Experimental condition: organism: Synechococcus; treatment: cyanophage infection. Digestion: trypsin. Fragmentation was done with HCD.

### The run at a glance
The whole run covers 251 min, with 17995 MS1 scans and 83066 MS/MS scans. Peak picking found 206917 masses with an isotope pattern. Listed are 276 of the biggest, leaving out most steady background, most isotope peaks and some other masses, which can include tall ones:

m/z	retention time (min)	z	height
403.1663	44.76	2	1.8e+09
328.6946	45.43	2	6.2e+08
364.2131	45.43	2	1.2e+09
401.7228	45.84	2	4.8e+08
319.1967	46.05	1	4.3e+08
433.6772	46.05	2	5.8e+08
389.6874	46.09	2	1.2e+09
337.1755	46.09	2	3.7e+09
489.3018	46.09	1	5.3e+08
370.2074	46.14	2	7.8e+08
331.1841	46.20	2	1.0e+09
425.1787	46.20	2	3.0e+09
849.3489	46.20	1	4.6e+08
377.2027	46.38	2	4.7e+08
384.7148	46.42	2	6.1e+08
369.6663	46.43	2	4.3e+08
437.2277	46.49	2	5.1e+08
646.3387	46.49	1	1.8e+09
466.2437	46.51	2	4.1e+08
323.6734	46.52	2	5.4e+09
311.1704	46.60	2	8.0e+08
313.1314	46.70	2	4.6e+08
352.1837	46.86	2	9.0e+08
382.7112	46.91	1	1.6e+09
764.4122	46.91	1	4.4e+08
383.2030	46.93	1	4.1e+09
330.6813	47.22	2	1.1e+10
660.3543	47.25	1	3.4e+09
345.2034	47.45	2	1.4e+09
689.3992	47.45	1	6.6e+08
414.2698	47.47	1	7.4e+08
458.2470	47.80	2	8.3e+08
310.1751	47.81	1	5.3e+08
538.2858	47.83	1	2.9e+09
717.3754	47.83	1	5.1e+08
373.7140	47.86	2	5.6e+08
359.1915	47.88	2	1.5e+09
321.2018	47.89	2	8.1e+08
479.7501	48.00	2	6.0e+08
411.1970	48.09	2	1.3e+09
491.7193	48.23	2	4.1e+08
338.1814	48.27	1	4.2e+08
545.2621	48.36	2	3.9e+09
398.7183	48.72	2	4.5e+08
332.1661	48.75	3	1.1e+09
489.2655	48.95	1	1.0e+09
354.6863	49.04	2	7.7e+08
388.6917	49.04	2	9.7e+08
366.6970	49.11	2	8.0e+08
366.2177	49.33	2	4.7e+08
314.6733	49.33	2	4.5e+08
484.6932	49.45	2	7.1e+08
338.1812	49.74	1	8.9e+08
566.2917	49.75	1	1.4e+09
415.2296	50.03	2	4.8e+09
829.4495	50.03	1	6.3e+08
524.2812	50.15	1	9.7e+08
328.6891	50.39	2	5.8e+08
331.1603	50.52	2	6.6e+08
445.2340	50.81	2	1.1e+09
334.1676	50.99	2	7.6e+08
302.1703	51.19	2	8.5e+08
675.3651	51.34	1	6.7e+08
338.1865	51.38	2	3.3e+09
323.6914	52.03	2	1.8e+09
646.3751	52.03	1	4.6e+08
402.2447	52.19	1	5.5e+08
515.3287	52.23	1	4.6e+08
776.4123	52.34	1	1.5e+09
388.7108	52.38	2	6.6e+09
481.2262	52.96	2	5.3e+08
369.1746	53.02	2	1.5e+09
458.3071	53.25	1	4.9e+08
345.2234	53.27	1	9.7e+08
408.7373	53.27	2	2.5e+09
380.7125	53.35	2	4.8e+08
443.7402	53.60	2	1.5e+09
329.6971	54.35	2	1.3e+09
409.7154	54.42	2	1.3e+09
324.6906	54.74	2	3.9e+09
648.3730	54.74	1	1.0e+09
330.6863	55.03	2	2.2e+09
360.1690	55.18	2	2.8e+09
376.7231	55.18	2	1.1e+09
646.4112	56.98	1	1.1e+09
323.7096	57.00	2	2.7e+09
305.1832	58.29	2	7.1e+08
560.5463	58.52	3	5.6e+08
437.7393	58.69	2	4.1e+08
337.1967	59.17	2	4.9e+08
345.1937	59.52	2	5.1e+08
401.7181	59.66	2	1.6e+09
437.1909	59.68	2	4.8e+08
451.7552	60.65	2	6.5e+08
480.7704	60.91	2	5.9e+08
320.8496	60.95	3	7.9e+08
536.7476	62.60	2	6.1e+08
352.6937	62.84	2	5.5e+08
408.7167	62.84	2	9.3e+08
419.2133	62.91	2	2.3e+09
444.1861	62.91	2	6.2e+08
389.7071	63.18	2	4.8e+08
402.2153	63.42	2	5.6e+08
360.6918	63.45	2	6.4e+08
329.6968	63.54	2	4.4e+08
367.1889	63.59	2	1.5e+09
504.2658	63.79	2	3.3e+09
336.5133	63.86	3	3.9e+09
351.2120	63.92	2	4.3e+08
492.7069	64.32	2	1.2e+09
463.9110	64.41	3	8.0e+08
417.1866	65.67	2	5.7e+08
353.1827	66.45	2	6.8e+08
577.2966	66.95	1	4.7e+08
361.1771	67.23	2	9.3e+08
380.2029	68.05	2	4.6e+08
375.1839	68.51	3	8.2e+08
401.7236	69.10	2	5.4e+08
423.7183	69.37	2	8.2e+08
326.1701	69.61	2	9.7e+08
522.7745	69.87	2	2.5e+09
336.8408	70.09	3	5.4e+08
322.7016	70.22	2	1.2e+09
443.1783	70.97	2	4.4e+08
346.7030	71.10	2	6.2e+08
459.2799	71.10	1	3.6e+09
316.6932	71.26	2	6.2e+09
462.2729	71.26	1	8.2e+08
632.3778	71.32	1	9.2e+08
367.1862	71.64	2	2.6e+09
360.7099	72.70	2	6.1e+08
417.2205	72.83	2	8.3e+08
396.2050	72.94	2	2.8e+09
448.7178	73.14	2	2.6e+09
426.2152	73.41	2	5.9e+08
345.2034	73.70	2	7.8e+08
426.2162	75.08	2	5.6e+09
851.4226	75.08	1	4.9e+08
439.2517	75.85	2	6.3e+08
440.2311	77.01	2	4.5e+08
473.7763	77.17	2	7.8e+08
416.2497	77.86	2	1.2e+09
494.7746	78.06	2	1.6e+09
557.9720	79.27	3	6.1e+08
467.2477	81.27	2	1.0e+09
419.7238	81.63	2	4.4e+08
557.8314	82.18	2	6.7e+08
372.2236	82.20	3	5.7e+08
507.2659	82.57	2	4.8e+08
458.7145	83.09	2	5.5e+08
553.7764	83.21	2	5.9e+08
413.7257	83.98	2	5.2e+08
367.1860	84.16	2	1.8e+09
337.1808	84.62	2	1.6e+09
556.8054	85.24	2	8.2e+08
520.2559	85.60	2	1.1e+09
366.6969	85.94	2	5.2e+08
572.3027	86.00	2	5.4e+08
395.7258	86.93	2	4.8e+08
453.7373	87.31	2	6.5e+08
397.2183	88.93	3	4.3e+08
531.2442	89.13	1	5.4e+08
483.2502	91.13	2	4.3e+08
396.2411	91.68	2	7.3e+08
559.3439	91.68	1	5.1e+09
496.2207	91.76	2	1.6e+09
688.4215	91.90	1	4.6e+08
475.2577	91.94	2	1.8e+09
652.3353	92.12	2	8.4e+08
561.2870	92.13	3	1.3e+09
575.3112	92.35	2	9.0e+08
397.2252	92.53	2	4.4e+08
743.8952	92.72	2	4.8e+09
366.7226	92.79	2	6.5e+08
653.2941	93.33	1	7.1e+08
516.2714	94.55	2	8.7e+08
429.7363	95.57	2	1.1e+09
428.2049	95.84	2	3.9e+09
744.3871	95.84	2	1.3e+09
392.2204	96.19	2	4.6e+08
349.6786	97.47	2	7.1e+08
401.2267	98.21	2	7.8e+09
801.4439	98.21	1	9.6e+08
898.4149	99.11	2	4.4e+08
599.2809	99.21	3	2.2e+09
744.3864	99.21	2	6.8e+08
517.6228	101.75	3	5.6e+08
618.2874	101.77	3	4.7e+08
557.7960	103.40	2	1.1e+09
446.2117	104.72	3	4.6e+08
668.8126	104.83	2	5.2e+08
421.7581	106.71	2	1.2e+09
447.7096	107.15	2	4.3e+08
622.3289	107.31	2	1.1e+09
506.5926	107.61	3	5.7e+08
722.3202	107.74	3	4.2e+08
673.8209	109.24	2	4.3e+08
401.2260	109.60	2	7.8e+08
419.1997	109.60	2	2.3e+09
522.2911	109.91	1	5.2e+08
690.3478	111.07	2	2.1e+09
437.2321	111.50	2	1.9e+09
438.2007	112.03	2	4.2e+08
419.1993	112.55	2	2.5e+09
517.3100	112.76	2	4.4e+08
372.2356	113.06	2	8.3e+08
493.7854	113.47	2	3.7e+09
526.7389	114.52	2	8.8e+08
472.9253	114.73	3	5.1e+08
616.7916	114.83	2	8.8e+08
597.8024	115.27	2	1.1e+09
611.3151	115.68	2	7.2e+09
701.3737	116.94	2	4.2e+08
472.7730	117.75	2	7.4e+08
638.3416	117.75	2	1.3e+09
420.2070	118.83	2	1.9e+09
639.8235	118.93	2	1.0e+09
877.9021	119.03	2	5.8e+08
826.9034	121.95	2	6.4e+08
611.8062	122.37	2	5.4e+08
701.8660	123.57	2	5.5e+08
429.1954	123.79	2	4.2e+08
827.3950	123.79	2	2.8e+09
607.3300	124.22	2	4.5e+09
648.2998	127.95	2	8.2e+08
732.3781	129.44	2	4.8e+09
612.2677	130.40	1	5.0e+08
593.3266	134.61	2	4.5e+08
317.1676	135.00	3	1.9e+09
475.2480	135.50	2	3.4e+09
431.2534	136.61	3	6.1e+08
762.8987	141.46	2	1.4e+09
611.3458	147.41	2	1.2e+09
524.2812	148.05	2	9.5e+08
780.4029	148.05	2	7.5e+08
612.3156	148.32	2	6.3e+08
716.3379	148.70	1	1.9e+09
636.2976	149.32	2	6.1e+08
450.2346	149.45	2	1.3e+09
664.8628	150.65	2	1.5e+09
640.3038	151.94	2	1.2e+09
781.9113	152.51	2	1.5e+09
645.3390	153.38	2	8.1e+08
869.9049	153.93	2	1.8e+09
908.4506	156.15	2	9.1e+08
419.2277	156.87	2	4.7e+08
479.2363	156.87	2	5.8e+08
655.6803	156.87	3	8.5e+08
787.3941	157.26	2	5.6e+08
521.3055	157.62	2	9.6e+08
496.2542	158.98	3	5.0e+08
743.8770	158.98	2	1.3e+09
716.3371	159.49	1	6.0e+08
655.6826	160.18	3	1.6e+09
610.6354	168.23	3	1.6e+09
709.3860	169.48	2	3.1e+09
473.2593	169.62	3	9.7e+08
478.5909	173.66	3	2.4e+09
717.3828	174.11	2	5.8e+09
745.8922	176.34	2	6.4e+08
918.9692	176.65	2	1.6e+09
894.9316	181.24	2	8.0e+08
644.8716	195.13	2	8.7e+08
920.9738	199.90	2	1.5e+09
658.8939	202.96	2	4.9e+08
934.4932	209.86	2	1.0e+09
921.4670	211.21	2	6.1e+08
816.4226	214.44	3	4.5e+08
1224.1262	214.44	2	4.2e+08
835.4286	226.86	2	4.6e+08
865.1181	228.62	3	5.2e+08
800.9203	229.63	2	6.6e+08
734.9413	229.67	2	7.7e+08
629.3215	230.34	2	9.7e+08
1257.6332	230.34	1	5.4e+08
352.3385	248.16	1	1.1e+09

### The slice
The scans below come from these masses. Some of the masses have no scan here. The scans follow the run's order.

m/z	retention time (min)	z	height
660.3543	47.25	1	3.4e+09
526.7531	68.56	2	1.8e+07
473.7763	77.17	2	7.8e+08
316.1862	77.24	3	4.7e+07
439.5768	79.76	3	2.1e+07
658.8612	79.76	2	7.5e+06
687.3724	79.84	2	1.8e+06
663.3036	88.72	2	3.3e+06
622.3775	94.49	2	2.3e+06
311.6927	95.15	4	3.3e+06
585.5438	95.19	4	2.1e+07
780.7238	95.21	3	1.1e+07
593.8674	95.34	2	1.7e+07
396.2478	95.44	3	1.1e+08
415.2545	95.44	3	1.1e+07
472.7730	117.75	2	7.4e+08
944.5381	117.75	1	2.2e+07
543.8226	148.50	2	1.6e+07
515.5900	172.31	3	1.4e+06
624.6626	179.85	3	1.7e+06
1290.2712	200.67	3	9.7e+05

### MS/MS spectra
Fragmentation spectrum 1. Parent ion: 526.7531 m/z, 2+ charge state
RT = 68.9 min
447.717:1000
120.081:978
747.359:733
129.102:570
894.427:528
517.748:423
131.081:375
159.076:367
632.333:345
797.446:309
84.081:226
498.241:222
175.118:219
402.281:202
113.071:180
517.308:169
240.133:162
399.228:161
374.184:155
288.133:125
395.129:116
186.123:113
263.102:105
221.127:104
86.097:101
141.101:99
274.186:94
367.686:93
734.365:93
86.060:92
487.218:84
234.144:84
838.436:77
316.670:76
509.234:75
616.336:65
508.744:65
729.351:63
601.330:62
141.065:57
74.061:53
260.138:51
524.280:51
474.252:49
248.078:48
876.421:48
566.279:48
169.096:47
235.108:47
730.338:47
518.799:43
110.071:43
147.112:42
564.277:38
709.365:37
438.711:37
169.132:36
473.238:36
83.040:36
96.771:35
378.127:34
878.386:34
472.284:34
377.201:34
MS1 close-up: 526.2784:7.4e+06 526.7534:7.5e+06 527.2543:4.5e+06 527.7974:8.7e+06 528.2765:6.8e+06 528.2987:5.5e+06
Leading candidate: GTFDDDKVR
Conf.: near certain
Also possible: none found
Ions assigned:
74.061  immonium T
84.081  immonium K-17
120.081  immonium F
131.081  a2
141.065  b2-18
159.076  b2
175.118  y1
235.108  FD-28 internal
263.102  FD internal
274.186  y2
288.133  b3-18
316.670  y5^2+
374.184  y6^2+
378.127  FDD internal
402.281  y3
438.711  y7-18^2+
447.717  y7^2+
498.241  y8^2+
517.308  y4
517.748  prec-18^2+
632.333  y5
729.351  y6-18
730.338  y6-17
747.359  y6
876.421  y7-18
878.386  b8
894.427  y7

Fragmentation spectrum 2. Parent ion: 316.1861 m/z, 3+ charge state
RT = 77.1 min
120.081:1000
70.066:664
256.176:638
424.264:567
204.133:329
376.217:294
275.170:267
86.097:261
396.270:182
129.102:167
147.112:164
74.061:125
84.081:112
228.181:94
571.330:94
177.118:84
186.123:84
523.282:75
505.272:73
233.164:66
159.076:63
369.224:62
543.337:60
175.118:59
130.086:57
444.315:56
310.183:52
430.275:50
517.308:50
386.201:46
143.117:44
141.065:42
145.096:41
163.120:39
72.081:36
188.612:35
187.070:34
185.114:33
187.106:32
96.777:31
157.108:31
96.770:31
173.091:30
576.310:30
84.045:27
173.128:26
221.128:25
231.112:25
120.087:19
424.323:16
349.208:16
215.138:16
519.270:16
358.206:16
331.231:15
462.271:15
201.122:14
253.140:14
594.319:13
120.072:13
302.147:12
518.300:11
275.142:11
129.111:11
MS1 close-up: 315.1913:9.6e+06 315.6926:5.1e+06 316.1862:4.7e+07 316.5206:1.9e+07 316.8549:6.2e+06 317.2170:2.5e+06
Leading candidate: RVPAFTAGK
Conf.: near certain
Also possible: none found
Ions assigned:
70.066  immonium P
72.081  immonium V
74.061  y1^2+
84.081  immonium K-17
120.081  b2-17^2+
129.102  y1-18
129.111  a1
130.086  y1-17
145.096  TA-28 internal
147.112  y1
173.091  TA internal
177.118  b3^2+
186.123  y2-18
187.106  y2-17
188.612  y4^2+
204.133  y2
228.181  a2
253.140  y5-18^2+
256.176  b2
275.170  y3
310.183  prec-18^3+
358.206  y4-18
376.217  y4
396.270  a4
424.264  b4
505.272  y5-18
523.282  y5
543.337  a5
571.330  b5
576.310  y6-18
594.319  y6

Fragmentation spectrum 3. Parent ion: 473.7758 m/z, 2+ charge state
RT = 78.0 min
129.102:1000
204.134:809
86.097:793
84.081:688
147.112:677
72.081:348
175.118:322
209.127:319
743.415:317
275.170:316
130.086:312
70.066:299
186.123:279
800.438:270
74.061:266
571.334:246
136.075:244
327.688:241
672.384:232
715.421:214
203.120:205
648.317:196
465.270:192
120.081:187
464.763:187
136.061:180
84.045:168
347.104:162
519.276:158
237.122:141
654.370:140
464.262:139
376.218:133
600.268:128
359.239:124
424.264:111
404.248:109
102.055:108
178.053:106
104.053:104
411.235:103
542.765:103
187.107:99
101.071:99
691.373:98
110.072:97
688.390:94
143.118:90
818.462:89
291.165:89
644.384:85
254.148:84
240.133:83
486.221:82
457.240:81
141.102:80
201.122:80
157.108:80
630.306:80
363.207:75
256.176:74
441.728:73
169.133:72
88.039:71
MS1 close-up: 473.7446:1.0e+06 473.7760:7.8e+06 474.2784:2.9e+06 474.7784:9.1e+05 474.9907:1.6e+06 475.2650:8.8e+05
Same neutral mass as scan 2, in a different charge state. Shared peaks include that scan's b2, b4, b5, y1, y2, y3 and y4.
Leading candidate: RVPAFTAGK
Conf.: near certain
Also possible: none found
Ions assigned:
70.066  immonium P
72.081  immonium V
74.061  immonium T
84.081  immonium K-17
120.081  immonium F
129.102  y1-18
130.086  y1-17
147.112  y1
186.123  y2-18
187.107  y2-17
204.134  y2
256.176  b2
275.170  y3
327.688  b6-18^2+
363.207  b7-18^2+
376.218  y4
424.264  b4
571.334  b5
644.384  a6
654.370  b6-18
672.384  b6
691.373  y7
715.421  a7
743.415  b7
800.438  b8

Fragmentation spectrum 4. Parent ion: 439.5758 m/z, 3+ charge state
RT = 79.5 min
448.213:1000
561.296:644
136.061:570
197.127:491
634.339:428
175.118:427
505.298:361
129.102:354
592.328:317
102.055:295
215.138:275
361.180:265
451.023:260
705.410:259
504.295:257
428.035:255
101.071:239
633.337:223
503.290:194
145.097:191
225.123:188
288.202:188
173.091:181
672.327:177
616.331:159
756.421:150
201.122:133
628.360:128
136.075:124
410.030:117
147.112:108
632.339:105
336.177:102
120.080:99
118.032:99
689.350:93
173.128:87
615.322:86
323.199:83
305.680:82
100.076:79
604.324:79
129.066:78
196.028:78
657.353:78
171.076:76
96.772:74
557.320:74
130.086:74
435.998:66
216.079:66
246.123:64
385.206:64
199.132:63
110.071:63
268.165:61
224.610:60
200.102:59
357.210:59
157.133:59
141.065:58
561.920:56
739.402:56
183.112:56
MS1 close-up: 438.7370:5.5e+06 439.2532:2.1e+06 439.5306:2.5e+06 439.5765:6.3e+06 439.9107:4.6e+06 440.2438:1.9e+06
Leading candidate: VKEVTAQLSGER
Conf.: near certain
Also possible: none found
Ions assigned:
101.071  immonium Q
102.055  immonium E
175.118  y1
224.610  y4^2+
305.680  b6-18^2+
336.177  y6-18^2+
357.210  b3
361.180  y3
448.213  y4
557.320  b5
561.296  y5
628.360  b6
672.327  y6-17
689.350  y6
739.402  b7-17
756.421  b7

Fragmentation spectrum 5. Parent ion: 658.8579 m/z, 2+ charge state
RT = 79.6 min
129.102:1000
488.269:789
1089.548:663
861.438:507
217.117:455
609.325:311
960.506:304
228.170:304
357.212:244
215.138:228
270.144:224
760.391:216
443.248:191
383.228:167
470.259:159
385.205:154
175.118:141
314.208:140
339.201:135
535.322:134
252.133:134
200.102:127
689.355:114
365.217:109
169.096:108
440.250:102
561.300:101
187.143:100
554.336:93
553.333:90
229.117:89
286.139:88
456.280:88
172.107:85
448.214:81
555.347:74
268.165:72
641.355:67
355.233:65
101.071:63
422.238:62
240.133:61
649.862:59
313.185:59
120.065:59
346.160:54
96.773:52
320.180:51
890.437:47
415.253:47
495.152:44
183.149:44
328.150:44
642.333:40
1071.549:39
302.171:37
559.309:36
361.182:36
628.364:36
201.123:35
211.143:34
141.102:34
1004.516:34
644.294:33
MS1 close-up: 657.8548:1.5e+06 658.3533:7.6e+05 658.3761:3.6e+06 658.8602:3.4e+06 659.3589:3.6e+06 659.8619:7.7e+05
The same neutral mass as scan 4, at another charge and at about the same time. The peaks in common include scan 4's b3, b6, y1, y3, y4, y5 and y6.
Leading candidate: VKEVTAQLSGER
Conf.: near certain
Also possible: none found
Ions assigned:
101.071  immonium Q
175.118  y1
211.143  b2-17
228.170  b2
313.185  AQL internal
339.201  b3-18
357.212  b3
361.182  y3
448.214  y4
456.280  b4
470.259  b9-17^2+
561.300  y5
609.325  y11^2+
628.364  b6
689.355  y6
760.391  y7
861.438  y8
960.506  y9
1089.548  y10

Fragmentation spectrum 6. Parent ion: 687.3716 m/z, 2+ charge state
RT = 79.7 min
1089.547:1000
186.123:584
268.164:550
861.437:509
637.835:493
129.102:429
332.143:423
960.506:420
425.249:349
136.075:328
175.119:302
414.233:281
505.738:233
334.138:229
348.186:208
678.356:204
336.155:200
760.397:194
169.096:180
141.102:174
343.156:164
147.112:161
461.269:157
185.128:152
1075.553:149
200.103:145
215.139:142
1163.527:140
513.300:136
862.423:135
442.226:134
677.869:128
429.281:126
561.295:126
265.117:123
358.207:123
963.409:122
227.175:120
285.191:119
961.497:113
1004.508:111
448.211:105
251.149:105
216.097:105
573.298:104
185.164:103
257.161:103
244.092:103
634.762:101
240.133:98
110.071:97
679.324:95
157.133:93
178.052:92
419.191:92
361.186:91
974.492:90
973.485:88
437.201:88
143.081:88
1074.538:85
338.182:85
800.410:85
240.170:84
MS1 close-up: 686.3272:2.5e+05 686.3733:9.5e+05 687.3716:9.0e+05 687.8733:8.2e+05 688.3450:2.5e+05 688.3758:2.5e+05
Against scan 4, the neutral mass is about 57.02 Da heavier. The peaks in common include scan 4's y1, y4 and y5. Shifted by that mass: scan 4's b3 to 414.233.
Leading candidate: VK(cam)EVTAQLSGER
Conf.: likely
Also possible: none found
Ions assigned:
175.119  y1
268.164  b2-17
285.191  b2
414.233  b3
448.211  y4
513.300  b4
561.295  y5
637.835  y11^2+
760.397  y7
861.437  y8
960.506  y9
1089.547  y10

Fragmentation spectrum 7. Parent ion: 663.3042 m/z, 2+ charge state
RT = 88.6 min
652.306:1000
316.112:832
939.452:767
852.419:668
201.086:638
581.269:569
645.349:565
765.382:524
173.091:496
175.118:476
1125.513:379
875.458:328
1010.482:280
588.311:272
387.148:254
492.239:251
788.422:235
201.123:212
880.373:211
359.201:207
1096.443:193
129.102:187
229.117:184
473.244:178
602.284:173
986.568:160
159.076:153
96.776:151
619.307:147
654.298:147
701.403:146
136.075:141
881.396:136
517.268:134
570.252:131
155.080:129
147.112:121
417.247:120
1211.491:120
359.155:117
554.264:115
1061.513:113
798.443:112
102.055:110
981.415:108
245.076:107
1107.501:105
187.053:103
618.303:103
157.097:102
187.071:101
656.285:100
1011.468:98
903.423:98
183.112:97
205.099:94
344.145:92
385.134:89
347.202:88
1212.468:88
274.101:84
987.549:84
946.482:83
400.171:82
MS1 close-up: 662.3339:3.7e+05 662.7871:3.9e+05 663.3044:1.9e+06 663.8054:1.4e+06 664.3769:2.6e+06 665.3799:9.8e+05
Leading candidate: AEDASSLASM(ox)TAR
Conf.: near certain
Also possible: none found
Ions assigned:
102.055  immonium E
159.076  AS internal
173.091  a2
175.118  y1
183.112  SL-18 internal
187.071  DA internal
201.086  b2
201.123  SL internal
245.076  ED internal
274.101  DAS internal
316.112  b3
347.202  y3
359.155  a4
387.148  b4
517.268  y5-64
581.269  y5
588.311  y6-64
652.306  y6
654.298  prec-18^2+
656.285  b7-18
765.382  y7
788.422  y8-64
852.419  y8
875.458  y9-64
939.452  y9
1010.482  y10
1061.513  y11-64
1107.501  y11-18
1125.513  y11

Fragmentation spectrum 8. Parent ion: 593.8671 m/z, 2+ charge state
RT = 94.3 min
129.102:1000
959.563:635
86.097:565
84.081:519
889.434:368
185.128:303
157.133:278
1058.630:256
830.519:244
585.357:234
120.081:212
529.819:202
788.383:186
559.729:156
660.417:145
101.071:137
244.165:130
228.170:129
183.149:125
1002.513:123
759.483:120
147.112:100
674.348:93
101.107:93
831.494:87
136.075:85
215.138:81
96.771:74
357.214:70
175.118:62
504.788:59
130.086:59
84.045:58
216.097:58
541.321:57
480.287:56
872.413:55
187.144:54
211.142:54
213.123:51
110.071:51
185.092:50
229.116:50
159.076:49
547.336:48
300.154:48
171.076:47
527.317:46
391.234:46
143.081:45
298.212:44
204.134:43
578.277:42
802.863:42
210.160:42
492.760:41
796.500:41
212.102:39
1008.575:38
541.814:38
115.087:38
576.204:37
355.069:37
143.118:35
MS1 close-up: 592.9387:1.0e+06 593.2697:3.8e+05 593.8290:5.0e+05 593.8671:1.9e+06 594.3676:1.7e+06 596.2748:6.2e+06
Leading candidate: KVEAIVRPFK
Conf.: very likely
Also possible: KVEAVIRPFK, long shot
Two adjacent residues could be the other way round.
Ions assigned, assuming the first:
84.045  immonium E-18
84.081  immonium K-17
86.097  immonium L/I
101.107  a1
120.081  immonium F
129.102  y1-18
130.086  y1-17
147.112  y1
210.160  b2-18
211.142  b2-17
228.170  b2
300.154  VEA internal
357.214  b3
391.234  y3
480.287  y8^2+
529.819  y9^2+
547.336  y4
585.357  prec-17^2+
759.483  y6
796.500  b7
830.519  y7
959.563  y8
1058.630  y9

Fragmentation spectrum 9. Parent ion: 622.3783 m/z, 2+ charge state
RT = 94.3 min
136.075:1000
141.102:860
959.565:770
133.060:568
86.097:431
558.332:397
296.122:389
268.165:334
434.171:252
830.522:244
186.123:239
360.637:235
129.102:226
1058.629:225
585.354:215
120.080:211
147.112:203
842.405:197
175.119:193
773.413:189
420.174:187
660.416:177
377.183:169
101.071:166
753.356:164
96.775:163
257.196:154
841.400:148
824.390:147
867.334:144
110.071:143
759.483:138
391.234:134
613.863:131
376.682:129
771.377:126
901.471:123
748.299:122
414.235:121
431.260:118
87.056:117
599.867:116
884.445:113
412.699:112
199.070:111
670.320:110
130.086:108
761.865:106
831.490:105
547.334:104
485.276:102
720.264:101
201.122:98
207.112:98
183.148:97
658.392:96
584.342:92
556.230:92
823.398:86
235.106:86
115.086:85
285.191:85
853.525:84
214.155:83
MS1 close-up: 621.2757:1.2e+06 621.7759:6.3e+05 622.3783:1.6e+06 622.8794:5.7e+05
Against scan 8, this peptide measures about 57.02 Da heavier. Shared peaks include scan 8's y1, y3, y4, y6, y7, y8 and y9. Shifted by that mass: that scan's b2 to 285.191, b3 to 414.235, b7 to 853.525.
Leading candidate: K(cam)VEAIVRPFK
Conf.: likely
Also possible: (cam)-KVEAIVRPFK, long shot
The peaks do not settle the modification site.
Ions assigned, assuming the first:
86.097  immonium L/I
120.080  immonium F
129.102  y1-18
130.086  y1-17
147.112  y1
257.196  a2
268.165  b2-17
285.191  b2
391.234  y3
414.235  b3
485.276  b4
547.334  y4
613.863  prec-17^2+
759.483  y6
830.522  y7
853.525  b7
959.565  y8
1058.629  y9

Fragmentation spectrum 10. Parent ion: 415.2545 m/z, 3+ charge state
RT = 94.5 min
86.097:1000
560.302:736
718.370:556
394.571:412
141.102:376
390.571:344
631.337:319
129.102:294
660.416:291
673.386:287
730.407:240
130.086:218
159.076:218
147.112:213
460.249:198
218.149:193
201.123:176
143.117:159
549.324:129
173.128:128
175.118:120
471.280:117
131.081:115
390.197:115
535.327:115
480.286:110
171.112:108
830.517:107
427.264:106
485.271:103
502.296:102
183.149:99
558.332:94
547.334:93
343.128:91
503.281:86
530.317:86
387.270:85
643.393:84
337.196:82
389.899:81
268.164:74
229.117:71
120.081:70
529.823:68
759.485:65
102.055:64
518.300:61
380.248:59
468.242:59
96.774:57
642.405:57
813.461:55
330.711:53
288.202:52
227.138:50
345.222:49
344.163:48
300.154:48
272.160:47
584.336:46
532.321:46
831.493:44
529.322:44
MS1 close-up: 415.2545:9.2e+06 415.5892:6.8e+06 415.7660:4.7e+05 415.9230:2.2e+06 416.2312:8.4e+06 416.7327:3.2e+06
Leading candidate: K(cam)VEAIVRPFK
Conf.: toss-up
Also possible: (cam)-KVEAIVRPFK, long shot; (cam)-KVEAVIRPFK, long shot
Ions assigned, assuming the first:
86.097  immonium L/I
102.055  immonium E
120.081  immonium F
129.102  y1-18
130.086  y1-17
147.112  y1
268.164  b2-17
300.154  VEA internal
380.248  y6^2+
427.264  b7^2+
468.242  b4-17
471.280  y8-18^2+
480.286  y8^2+
485.271  b4
529.322  y4-18
529.823  y9^2+
547.334  y4
549.324  b9^2+
759.485  y6
830.517  y7

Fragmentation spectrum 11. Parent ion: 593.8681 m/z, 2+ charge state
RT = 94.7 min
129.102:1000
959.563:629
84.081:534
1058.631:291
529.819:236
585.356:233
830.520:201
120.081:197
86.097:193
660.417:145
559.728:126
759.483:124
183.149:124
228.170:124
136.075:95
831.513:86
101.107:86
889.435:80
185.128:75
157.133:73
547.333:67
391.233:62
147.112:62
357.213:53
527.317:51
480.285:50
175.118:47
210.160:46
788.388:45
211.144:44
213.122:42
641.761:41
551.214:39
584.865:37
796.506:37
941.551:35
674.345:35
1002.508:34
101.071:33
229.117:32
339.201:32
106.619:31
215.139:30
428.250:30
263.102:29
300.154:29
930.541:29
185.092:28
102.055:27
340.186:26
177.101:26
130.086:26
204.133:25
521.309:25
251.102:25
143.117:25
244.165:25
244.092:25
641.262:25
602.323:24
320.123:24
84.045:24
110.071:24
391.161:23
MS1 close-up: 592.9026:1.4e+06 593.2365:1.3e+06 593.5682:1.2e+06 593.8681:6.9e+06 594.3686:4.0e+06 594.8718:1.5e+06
The same precursor as scan 8 and at about the same time. Shared peaks include that scan's y3, y4, y6, y7, y8, y8^2+, y9 and y9^2+.
Leading candidate: KVEAIVRPFK
Conf.: very likely
Also possible: KVEAVIRPFK, long shot
Two adjacent residues could be the other way round.
Ions assigned, assuming the first:
84.045  immonium E-18
84.081  immonium K-17
86.097  immonium L/I
101.107  a1
102.055  immonium E
120.081  immonium F
129.102  y1-18
130.086  y1-17
147.112  y1
157.133  AI-28 internal
185.128  AI internal
210.160  b2-18
211.144  b2-17
228.170  b2
229.117  VE internal
300.154  VEA internal
339.201  b3-18
340.186  b3-17
357.213  b3
391.233  y3
428.250  b4
480.285  y8^2+
521.309  y9-17^2+
529.819  y9^2+
547.333  y4
584.865  prec-18^2+
585.356  prec-17^2+
759.483  y6
796.506  b7
830.520  y7
941.551  y8-18
959.563  y8
1058.631  y9

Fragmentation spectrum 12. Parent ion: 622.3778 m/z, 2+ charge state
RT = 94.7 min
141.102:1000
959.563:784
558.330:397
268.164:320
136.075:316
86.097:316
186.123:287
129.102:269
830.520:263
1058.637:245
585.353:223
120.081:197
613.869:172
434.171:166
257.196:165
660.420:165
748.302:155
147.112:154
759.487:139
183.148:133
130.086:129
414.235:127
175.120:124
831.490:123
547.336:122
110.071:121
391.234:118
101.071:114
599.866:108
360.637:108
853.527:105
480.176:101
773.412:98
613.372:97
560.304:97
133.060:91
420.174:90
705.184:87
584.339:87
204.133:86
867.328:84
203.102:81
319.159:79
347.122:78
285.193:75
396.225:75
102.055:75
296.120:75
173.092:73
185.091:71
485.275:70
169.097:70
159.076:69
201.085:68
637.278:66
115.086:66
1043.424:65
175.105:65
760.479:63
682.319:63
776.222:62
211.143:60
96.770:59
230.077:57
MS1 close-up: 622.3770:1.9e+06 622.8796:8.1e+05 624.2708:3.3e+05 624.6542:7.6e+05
Against scan 11, this peptide measures about 57.02 Da heavier. Recurring here: that scan's y1, y3, y4, y6, y7, y8 and y9. Shifted by that mass: that scan's b2 to 285.193, b3 to 414.235, b4 to 485.275, b7 to 853.527.
Leading candidate: (cam)-KVEAIVRPFK
Conf.: toss-up
Also possible: K(cam)VEAIVRPFK, long shot
The peaks do not settle the modification site.
Ions assigned, assuming the first:
86.097  immonium L/I
102.055  immonium E
120.081  immonium F
129.102  y1-18
130.086  y1-17
147.112  y1
173.092  EA-28 internal
186.123  b1
201.085  EA internal
257.196  a2
268.164  b2-17
285.193  b2
391.234  y3
396.225  b3-18
414.235  b3
485.275  b4
547.336  y4
613.372  prec-18^2+
613.869  prec-17^2+
759.487  y6
830.520  y7
853.527  b7
959.563  y8
1058.637  y9

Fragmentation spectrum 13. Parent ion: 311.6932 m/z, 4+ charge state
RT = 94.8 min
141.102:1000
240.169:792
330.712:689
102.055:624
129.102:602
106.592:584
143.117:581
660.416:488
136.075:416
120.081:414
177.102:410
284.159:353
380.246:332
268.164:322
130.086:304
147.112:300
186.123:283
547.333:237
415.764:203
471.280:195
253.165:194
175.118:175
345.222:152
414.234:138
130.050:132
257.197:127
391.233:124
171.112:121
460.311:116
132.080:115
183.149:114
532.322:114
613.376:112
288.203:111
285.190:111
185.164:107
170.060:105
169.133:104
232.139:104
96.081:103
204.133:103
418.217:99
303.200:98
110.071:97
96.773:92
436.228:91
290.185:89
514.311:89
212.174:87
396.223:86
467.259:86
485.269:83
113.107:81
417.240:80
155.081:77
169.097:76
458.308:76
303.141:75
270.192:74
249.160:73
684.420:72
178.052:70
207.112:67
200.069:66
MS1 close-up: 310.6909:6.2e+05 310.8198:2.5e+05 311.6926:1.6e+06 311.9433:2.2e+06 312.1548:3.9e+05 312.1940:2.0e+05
Against scan 11, this peptide measures about 57.02 Da heavier. The peaks in common include scan 11's y1, y3 and y4. Shifted by that mass: that scan's b2 to 285.190, b3 to 414.234, b4 to 485.269.
Leading candidate: K(cam)VEAIVRPFK
Conf.: toss-up
Also possible: (cam)-KVEAIVRPFK, long shot
The peaks do not settle the modification site.
Ions assigned, assuming the first:
102.055  immonium E
120.081  immonium F
129.102  y1-18
130.086  y1-17
147.112  y1
257.197  a2
268.164  b2-17
285.190  b2
380.246  y6^2+
391.233  y3
396.223  b3-18
414.234  b3
415.764  y7^2+
467.259  b4-18
471.280  y8-18^2+
485.269  b4
547.333  y4

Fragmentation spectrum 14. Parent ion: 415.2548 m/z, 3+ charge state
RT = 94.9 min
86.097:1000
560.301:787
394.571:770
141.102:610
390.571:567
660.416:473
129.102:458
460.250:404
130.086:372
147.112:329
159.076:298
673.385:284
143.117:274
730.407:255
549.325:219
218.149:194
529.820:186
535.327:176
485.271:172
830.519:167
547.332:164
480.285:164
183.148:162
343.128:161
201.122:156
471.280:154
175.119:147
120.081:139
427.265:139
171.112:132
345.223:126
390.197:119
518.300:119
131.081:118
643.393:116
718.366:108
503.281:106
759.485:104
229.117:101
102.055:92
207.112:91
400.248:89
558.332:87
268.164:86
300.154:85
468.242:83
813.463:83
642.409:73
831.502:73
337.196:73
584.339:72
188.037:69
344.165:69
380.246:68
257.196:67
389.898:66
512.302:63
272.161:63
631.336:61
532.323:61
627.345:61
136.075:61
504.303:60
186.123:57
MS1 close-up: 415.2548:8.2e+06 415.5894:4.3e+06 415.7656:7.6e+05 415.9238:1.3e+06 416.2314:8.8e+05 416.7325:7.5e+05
Against scan 11, this peptide measures about 57.02 Da heavier. Recurring here: that scan's y1, y4, y6, y7, y8^2+ and y9^2+. Shifted by that mass: scan 11's b4 to 485.271.
Leading candidate: K(cam)VEAIVRPFK
Conf.: likely
Also possible: (cam)-KVEAIVRPFK, long shot; (cam)-KVEAVIRPFK, long shot
Ions assigned, assuming the first:
86.097  immonium L/I
102.055  immonium E
120.081  immonium F
129.102  y1-18
130.086  y1-17
147.112  y1
257.196  a2
268.164  b2-17
300.154  VEA internal
380.246  y6^2+
427.265  b7^2+
468.242  b4-17
471.280  y8-18^2+
480.285  y8^2+
485.271  b4
529.820  y9^2+
547.332  y4
549.325  b9^2+
759.485  y6
830.519  y7

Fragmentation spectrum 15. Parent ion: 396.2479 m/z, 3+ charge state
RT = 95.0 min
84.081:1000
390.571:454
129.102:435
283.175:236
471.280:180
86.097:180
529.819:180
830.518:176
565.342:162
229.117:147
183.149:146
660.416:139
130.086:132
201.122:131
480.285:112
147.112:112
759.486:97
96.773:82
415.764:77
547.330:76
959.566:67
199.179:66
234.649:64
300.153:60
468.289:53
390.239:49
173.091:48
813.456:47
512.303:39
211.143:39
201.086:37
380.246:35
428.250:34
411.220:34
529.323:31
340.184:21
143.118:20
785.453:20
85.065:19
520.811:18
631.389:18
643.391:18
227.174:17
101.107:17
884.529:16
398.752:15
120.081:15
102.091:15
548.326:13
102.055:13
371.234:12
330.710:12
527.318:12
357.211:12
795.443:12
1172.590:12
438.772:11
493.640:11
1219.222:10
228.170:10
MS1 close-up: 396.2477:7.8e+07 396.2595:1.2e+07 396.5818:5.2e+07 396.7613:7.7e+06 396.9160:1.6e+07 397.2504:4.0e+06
Leading candidate: KVEAVIRPFK
Conf.: toss-up
Also possible: KVEAIVRPFK, long shot
Two adjacent residues could be the other way round.
Ions assigned, assuming the first:
84.081  immonium K-17
86.097  immonium L/I
101.107  a1
102.055  immonium E
120.081  immonium F
129.102  y1-18
130.086  y1-17
147.112  y1
173.091  EA-28 internal
201.086  EA internal
201.122  VE-28 internal
211.143  b2-17
228.170  b2
229.117  VE internal
300.153  VEA internal
330.710  y5^2+
340.184  b3-17
357.211  b3
380.246  y6^2+
390.239  prec-18^3+
390.571  prec-17^3+
398.752  b7^2+
411.220  b4-17
415.764  y7^2+
428.250  b4
438.772  b8-17^2+
471.280  y8-18^2+
480.285  y8^2+
512.303  b9-17^2+
520.811  b9^2+
527.318  b5
529.323  y4-18
529.819  y9^2+
547.330  y4
643.391  y5-17
660.416  y5
759.486  y6
830.518  y7
959.566  y8

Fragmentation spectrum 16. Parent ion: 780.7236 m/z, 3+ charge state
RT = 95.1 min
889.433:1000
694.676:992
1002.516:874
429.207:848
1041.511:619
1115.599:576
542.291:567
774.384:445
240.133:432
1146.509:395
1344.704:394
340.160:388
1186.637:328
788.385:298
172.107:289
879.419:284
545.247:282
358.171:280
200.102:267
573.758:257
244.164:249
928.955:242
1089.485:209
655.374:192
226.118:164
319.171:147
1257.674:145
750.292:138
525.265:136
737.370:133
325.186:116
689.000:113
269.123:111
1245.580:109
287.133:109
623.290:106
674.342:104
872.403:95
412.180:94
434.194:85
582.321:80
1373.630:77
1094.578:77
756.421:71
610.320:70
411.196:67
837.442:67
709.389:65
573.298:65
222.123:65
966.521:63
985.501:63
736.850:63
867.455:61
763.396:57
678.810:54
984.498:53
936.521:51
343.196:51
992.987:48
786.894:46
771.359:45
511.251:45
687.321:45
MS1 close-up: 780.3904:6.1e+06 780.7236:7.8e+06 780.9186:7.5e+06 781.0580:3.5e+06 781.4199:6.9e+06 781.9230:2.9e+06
Leading candidate: no reliable match

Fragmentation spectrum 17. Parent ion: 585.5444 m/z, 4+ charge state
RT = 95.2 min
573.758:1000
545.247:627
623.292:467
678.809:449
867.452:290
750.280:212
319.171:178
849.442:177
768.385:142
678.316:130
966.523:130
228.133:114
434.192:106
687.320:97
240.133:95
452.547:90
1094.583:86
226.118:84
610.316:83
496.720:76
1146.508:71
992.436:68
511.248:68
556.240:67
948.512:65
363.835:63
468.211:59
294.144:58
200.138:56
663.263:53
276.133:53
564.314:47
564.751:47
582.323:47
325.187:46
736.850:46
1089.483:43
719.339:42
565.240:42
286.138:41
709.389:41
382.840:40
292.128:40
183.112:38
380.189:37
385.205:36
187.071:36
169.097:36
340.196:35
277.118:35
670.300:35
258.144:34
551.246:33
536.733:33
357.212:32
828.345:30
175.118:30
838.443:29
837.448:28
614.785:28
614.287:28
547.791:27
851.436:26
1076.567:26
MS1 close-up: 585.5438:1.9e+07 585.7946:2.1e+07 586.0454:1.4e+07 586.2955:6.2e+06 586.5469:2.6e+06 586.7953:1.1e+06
Leading candidate: EKPQVGEVVQVGPGK(cam)SNDDGSR
Conf.: likely
Also possible: none found
Ions assigned:
169.097  b3-18^2+
175.118  y1
187.071  GE internal
200.138  QV-28 internal
226.118  PQ internal
228.133  QV internal
240.133  b2-18
258.144  b2
286.138  VGE internal
319.171  y3
325.187  PQV internal
340.196  PGK(cam) internal
363.835  y10^3+
382.840  y11^3+
385.205  VGEV internal
434.192  y4
468.211  y8^2+
496.720  y9^2+
511.248  PQVGE internal
536.733  y10-17^2+
545.247  y10^2+
547.791  b10^2+
564.314  b5-18
564.751  y11-18^2+
565.240  y11-17^2+
573.758  y11^2+
582.323  b5
610.316  PQVGEV internal
614.287  y12-18^2+
614.785  y12-17^2+
623.292  y12^2+
663.263  y6
678.316  y13-18^2+
678.809  y13-17^2+
687.320  y13^2+
736.850  y14^2+
768.385  b7
849.442  b8-18
867.452  b8
948.512  b9-18
966.523  b9
992.436  y9
1076.567  b10-18
1089.483  y10
1094.583  b10
1146.508  y11

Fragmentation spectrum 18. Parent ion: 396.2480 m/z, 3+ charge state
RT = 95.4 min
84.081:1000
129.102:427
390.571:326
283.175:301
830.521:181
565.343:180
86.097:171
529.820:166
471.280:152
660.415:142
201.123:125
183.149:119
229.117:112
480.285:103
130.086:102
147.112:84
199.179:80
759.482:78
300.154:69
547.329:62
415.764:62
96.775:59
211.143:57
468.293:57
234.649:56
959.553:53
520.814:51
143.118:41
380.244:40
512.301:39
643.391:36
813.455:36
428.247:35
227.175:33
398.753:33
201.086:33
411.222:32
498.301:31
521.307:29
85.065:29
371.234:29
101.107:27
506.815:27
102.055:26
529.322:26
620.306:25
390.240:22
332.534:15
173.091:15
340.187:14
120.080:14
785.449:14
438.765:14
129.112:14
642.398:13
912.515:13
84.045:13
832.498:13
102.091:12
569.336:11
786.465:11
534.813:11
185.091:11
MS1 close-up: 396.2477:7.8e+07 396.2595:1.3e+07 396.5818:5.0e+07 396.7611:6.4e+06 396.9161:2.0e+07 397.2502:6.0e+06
Same neutral mass as scan 11, in a different charge state. Recurring here: that scan's b4, y1, y4, y6, y7, y8, y8^2+ and y9^2+.
Leading candidate: KVEAIVRPFK
Conf.: very likely
Also possible: none found
Ions assigned:
84.045  immonium E-18
84.081  immonium K-17
86.097  immonium L/I
101.107  a1
102.055  immonium E
120.080  immonium F
129.102  y1-18
129.112  immonium R
130.086  y1-17
147.112  y1
211.143  b2-17
300.154  VEA internal
340.187  b3-17
380.244  y6^2+
390.240  prec-18^3+
390.571  prec-17^3+
398.753  b7^2+
411.222  b4-17
415.764  y7^2+
428.247  b4
438.765  b8-17^2+
471.280  y8-18^2+
480.285  y8^2+
512.301  b9-17^2+
520.814  b9^2+
521.307  y9-17^2+
529.322  y4-18
529.820  y9^2+
547.329  y4
759.482  y6
830.521  y7
959.553  y8

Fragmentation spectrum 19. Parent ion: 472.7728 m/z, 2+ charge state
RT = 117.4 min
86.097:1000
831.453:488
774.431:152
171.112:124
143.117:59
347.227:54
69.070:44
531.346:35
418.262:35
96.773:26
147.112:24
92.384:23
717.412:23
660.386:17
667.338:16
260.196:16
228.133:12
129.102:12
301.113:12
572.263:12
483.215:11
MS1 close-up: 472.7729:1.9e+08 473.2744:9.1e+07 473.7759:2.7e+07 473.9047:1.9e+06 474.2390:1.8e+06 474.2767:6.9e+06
Leading candidate: IGGGELASLK
Conf.: near certain
Also possible: none found
Ions assigned:
86.097  immonium L/I
129.102  y1-18
143.117  a2
147.112  y1
171.112  b2
228.133  b3
260.196  y2
301.113  GGGE internal
347.227  y3
418.262  y4
531.346  y5
660.386  y6
667.338  b8-18
717.412  y7
774.431  y8
831.453  y9

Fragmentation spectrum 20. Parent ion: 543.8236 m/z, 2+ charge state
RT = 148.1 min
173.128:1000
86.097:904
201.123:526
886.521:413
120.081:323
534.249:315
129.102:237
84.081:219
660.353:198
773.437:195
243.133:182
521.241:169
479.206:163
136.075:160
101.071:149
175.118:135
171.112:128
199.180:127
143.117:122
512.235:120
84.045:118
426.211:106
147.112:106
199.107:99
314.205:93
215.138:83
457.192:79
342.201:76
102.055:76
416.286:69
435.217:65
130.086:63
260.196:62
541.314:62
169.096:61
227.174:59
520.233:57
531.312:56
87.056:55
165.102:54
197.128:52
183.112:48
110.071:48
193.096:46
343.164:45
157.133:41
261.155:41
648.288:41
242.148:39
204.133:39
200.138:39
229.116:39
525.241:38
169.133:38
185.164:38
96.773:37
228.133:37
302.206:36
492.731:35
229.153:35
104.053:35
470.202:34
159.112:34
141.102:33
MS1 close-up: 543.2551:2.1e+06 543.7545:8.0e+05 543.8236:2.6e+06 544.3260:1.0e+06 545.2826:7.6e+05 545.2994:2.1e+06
Leading candidate: TVLIEN(deam)GVLK
Conf.: near certain
Also possible: none found
Ions assigned:
84.045  immonium E-18
84.081  immonium K-17
86.097  immonium L/I
102.055  immonium E
129.102  y1-18
130.086  y1-17
147.112  y1
173.128  a2
183.112  b2-18
199.180  LI-28 internal
201.123  b2
215.138  IE-28 internal
227.174  LI internal
243.133  IE internal
260.196  y2
314.205  b3
416.286  y4
531.312  y5
660.353  y6
773.437  y7
886.521  y8

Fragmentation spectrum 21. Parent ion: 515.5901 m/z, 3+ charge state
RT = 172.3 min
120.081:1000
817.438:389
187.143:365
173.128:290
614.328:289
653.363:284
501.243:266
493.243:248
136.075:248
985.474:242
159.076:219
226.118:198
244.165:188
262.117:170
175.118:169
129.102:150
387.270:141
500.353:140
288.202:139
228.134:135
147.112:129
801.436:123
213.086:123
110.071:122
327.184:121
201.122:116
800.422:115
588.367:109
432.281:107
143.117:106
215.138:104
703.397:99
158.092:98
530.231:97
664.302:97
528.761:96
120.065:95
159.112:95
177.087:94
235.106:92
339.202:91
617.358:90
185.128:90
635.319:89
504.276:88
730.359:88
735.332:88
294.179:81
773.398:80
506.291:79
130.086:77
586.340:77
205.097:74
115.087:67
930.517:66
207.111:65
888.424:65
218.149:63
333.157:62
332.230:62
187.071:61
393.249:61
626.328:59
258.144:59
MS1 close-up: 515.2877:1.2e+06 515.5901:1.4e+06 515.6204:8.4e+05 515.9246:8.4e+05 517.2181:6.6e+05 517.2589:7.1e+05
Leading candidate: GGLFNAPDFYMK(cam)K
Conf.: very likely
Also possible: none found
Ions assigned:
120.081  immonium F
129.102  y1-18
130.086  y1-17
136.075  immonium Y
147.112  y1
228.134  b3
332.230  y2
333.157  FNA internal
493.243  y7^2+
528.761  y8^2+
626.328  y4
773.398  y5
888.424  y6
985.474  y7

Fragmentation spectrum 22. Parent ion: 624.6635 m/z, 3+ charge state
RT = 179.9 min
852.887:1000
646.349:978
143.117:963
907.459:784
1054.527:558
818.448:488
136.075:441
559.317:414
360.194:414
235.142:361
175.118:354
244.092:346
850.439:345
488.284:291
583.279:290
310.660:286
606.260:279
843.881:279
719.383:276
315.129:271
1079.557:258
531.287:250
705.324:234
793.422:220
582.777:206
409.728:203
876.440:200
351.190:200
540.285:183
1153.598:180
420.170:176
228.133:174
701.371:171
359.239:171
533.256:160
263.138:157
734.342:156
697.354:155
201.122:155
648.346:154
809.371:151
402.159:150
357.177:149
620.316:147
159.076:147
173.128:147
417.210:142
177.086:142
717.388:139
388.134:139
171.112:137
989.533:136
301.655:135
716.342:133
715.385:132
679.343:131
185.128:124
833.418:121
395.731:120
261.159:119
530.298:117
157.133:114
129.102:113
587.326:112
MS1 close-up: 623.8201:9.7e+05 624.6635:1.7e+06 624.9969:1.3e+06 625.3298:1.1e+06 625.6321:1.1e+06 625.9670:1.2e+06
Leading candidate: (cam)-IGAPHSVVFGGFSAEALR
Conf.: toss-up
Also possible: IGAPH(cam)SVVFGGFSAEALR, long shot
The peaks do not settle the modification site.
Ions assigned, assuming the first:
143.117  a1
157.133  AL-28 internal
159.076  SA internal
171.112  b1
175.118  y1
185.128  AL internal
228.133  b2
301.655  b6-18^2+
310.660  b6^2+
351.190  b7-18^2+
359.239  y3
360.194  b7^2+
409.728  b8^2+
417.210  y8-17^2+
488.284  y4
540.285  b11^2+
559.317  y5
620.316  b6
646.349  y6
701.371  b7-18
719.383  b7
793.422  y7
818.448  b8
833.418  y8-17
850.439  y8
907.459  y9
1054.527  y10
1079.557  b11
1153.598  y11

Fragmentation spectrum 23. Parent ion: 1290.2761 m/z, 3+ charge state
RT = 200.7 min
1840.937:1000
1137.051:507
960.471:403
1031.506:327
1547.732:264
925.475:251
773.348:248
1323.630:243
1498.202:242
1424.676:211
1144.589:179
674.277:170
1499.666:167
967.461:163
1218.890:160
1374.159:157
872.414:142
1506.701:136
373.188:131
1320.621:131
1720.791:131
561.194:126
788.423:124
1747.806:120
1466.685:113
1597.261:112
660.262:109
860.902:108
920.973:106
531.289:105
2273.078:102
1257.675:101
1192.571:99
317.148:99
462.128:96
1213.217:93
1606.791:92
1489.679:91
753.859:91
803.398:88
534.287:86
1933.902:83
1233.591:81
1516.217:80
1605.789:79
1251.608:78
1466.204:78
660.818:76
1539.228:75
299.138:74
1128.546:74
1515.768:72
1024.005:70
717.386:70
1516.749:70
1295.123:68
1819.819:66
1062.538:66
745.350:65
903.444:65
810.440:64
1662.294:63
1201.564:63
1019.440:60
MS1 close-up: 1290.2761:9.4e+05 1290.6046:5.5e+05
Leading candidate: VIC(cam)N(deam)GEVVM(ox)TTGSTQPEINVDVWSGNHPFFTGTQK picked at isotope +2
Conf.: very likely
Also possible: none found
Ions assigned:
373.188  b3
462.128  C(cam)N(deam)GE internal
534.287  y5
660.818  y12^2+
674.277  b6
745.350  y13-17^2+
753.859  y13^2+
773.348  b7
803.398  y14^2+
860.902  y15^2+
872.414  b8
925.475  y8
967.461  y17^2+
1019.440  b9
1024.005  y18^2+
1062.538  y9
1128.546  y20-17^2+
1137.051  y20^2+
1192.571  y21-17^2+
1218.890  y33^3+
1233.591  y11
1251.608  y22^2+
1295.123  y23^2+
1320.621  y12
1323.630  y24^2+
1374.159  y25^2+
1424.676  y26^2+
1466.204  y27-64^2+
1489.679  y13-17
1498.202  y27^2+
1506.701  y13
1539.228  y28-17^2+
1547.732  y28^2+
1597.261  y29^2+
1605.789  y14
1606.791  y14 iso1
1720.791  y15
1747.806  y32^2+
1933.902  b18
2273.078  y20

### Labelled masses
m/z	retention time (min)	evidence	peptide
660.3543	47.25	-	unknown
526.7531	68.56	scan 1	GTFDDDKVR
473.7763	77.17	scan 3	RVPAFTAGK
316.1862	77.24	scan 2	RVPAFTAGK
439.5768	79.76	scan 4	VKEVTAQLSGER
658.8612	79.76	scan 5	VKEVTAQLSGER
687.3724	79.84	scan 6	VK(cam)EVTAQLSGER (uncertain)
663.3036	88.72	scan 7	AEDASSLASM(ox)TAR
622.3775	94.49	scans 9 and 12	K(cam)VEAIVRPFK (site uncertain)
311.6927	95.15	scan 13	K(cam)VEAIVRPFK (site uncertain)
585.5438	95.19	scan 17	EKPQVGEVVQVGPGK(cam)SNDDGSR (uncertain)
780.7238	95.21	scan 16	unknown
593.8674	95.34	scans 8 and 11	KVEAIVRPFK
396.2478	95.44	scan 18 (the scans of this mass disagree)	KVEAIVRPFK
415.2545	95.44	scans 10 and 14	K(cam)VEAIVRPFK (uncertain)
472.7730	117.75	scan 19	IGGGELASLK
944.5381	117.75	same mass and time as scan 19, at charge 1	IGGGELASLK
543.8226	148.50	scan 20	TVLIEN(deam)GVLK
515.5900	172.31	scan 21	GGLFNAPDFYMK(cam)K
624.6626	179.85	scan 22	(cam)-IGAPHSVVFGGFSAEALR (only a guess)
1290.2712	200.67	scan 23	VIC(cam)N(deam)GEVVM(ox)TTGSTQPEINVDVWSGNHPFFTGTQK picked at isotope +2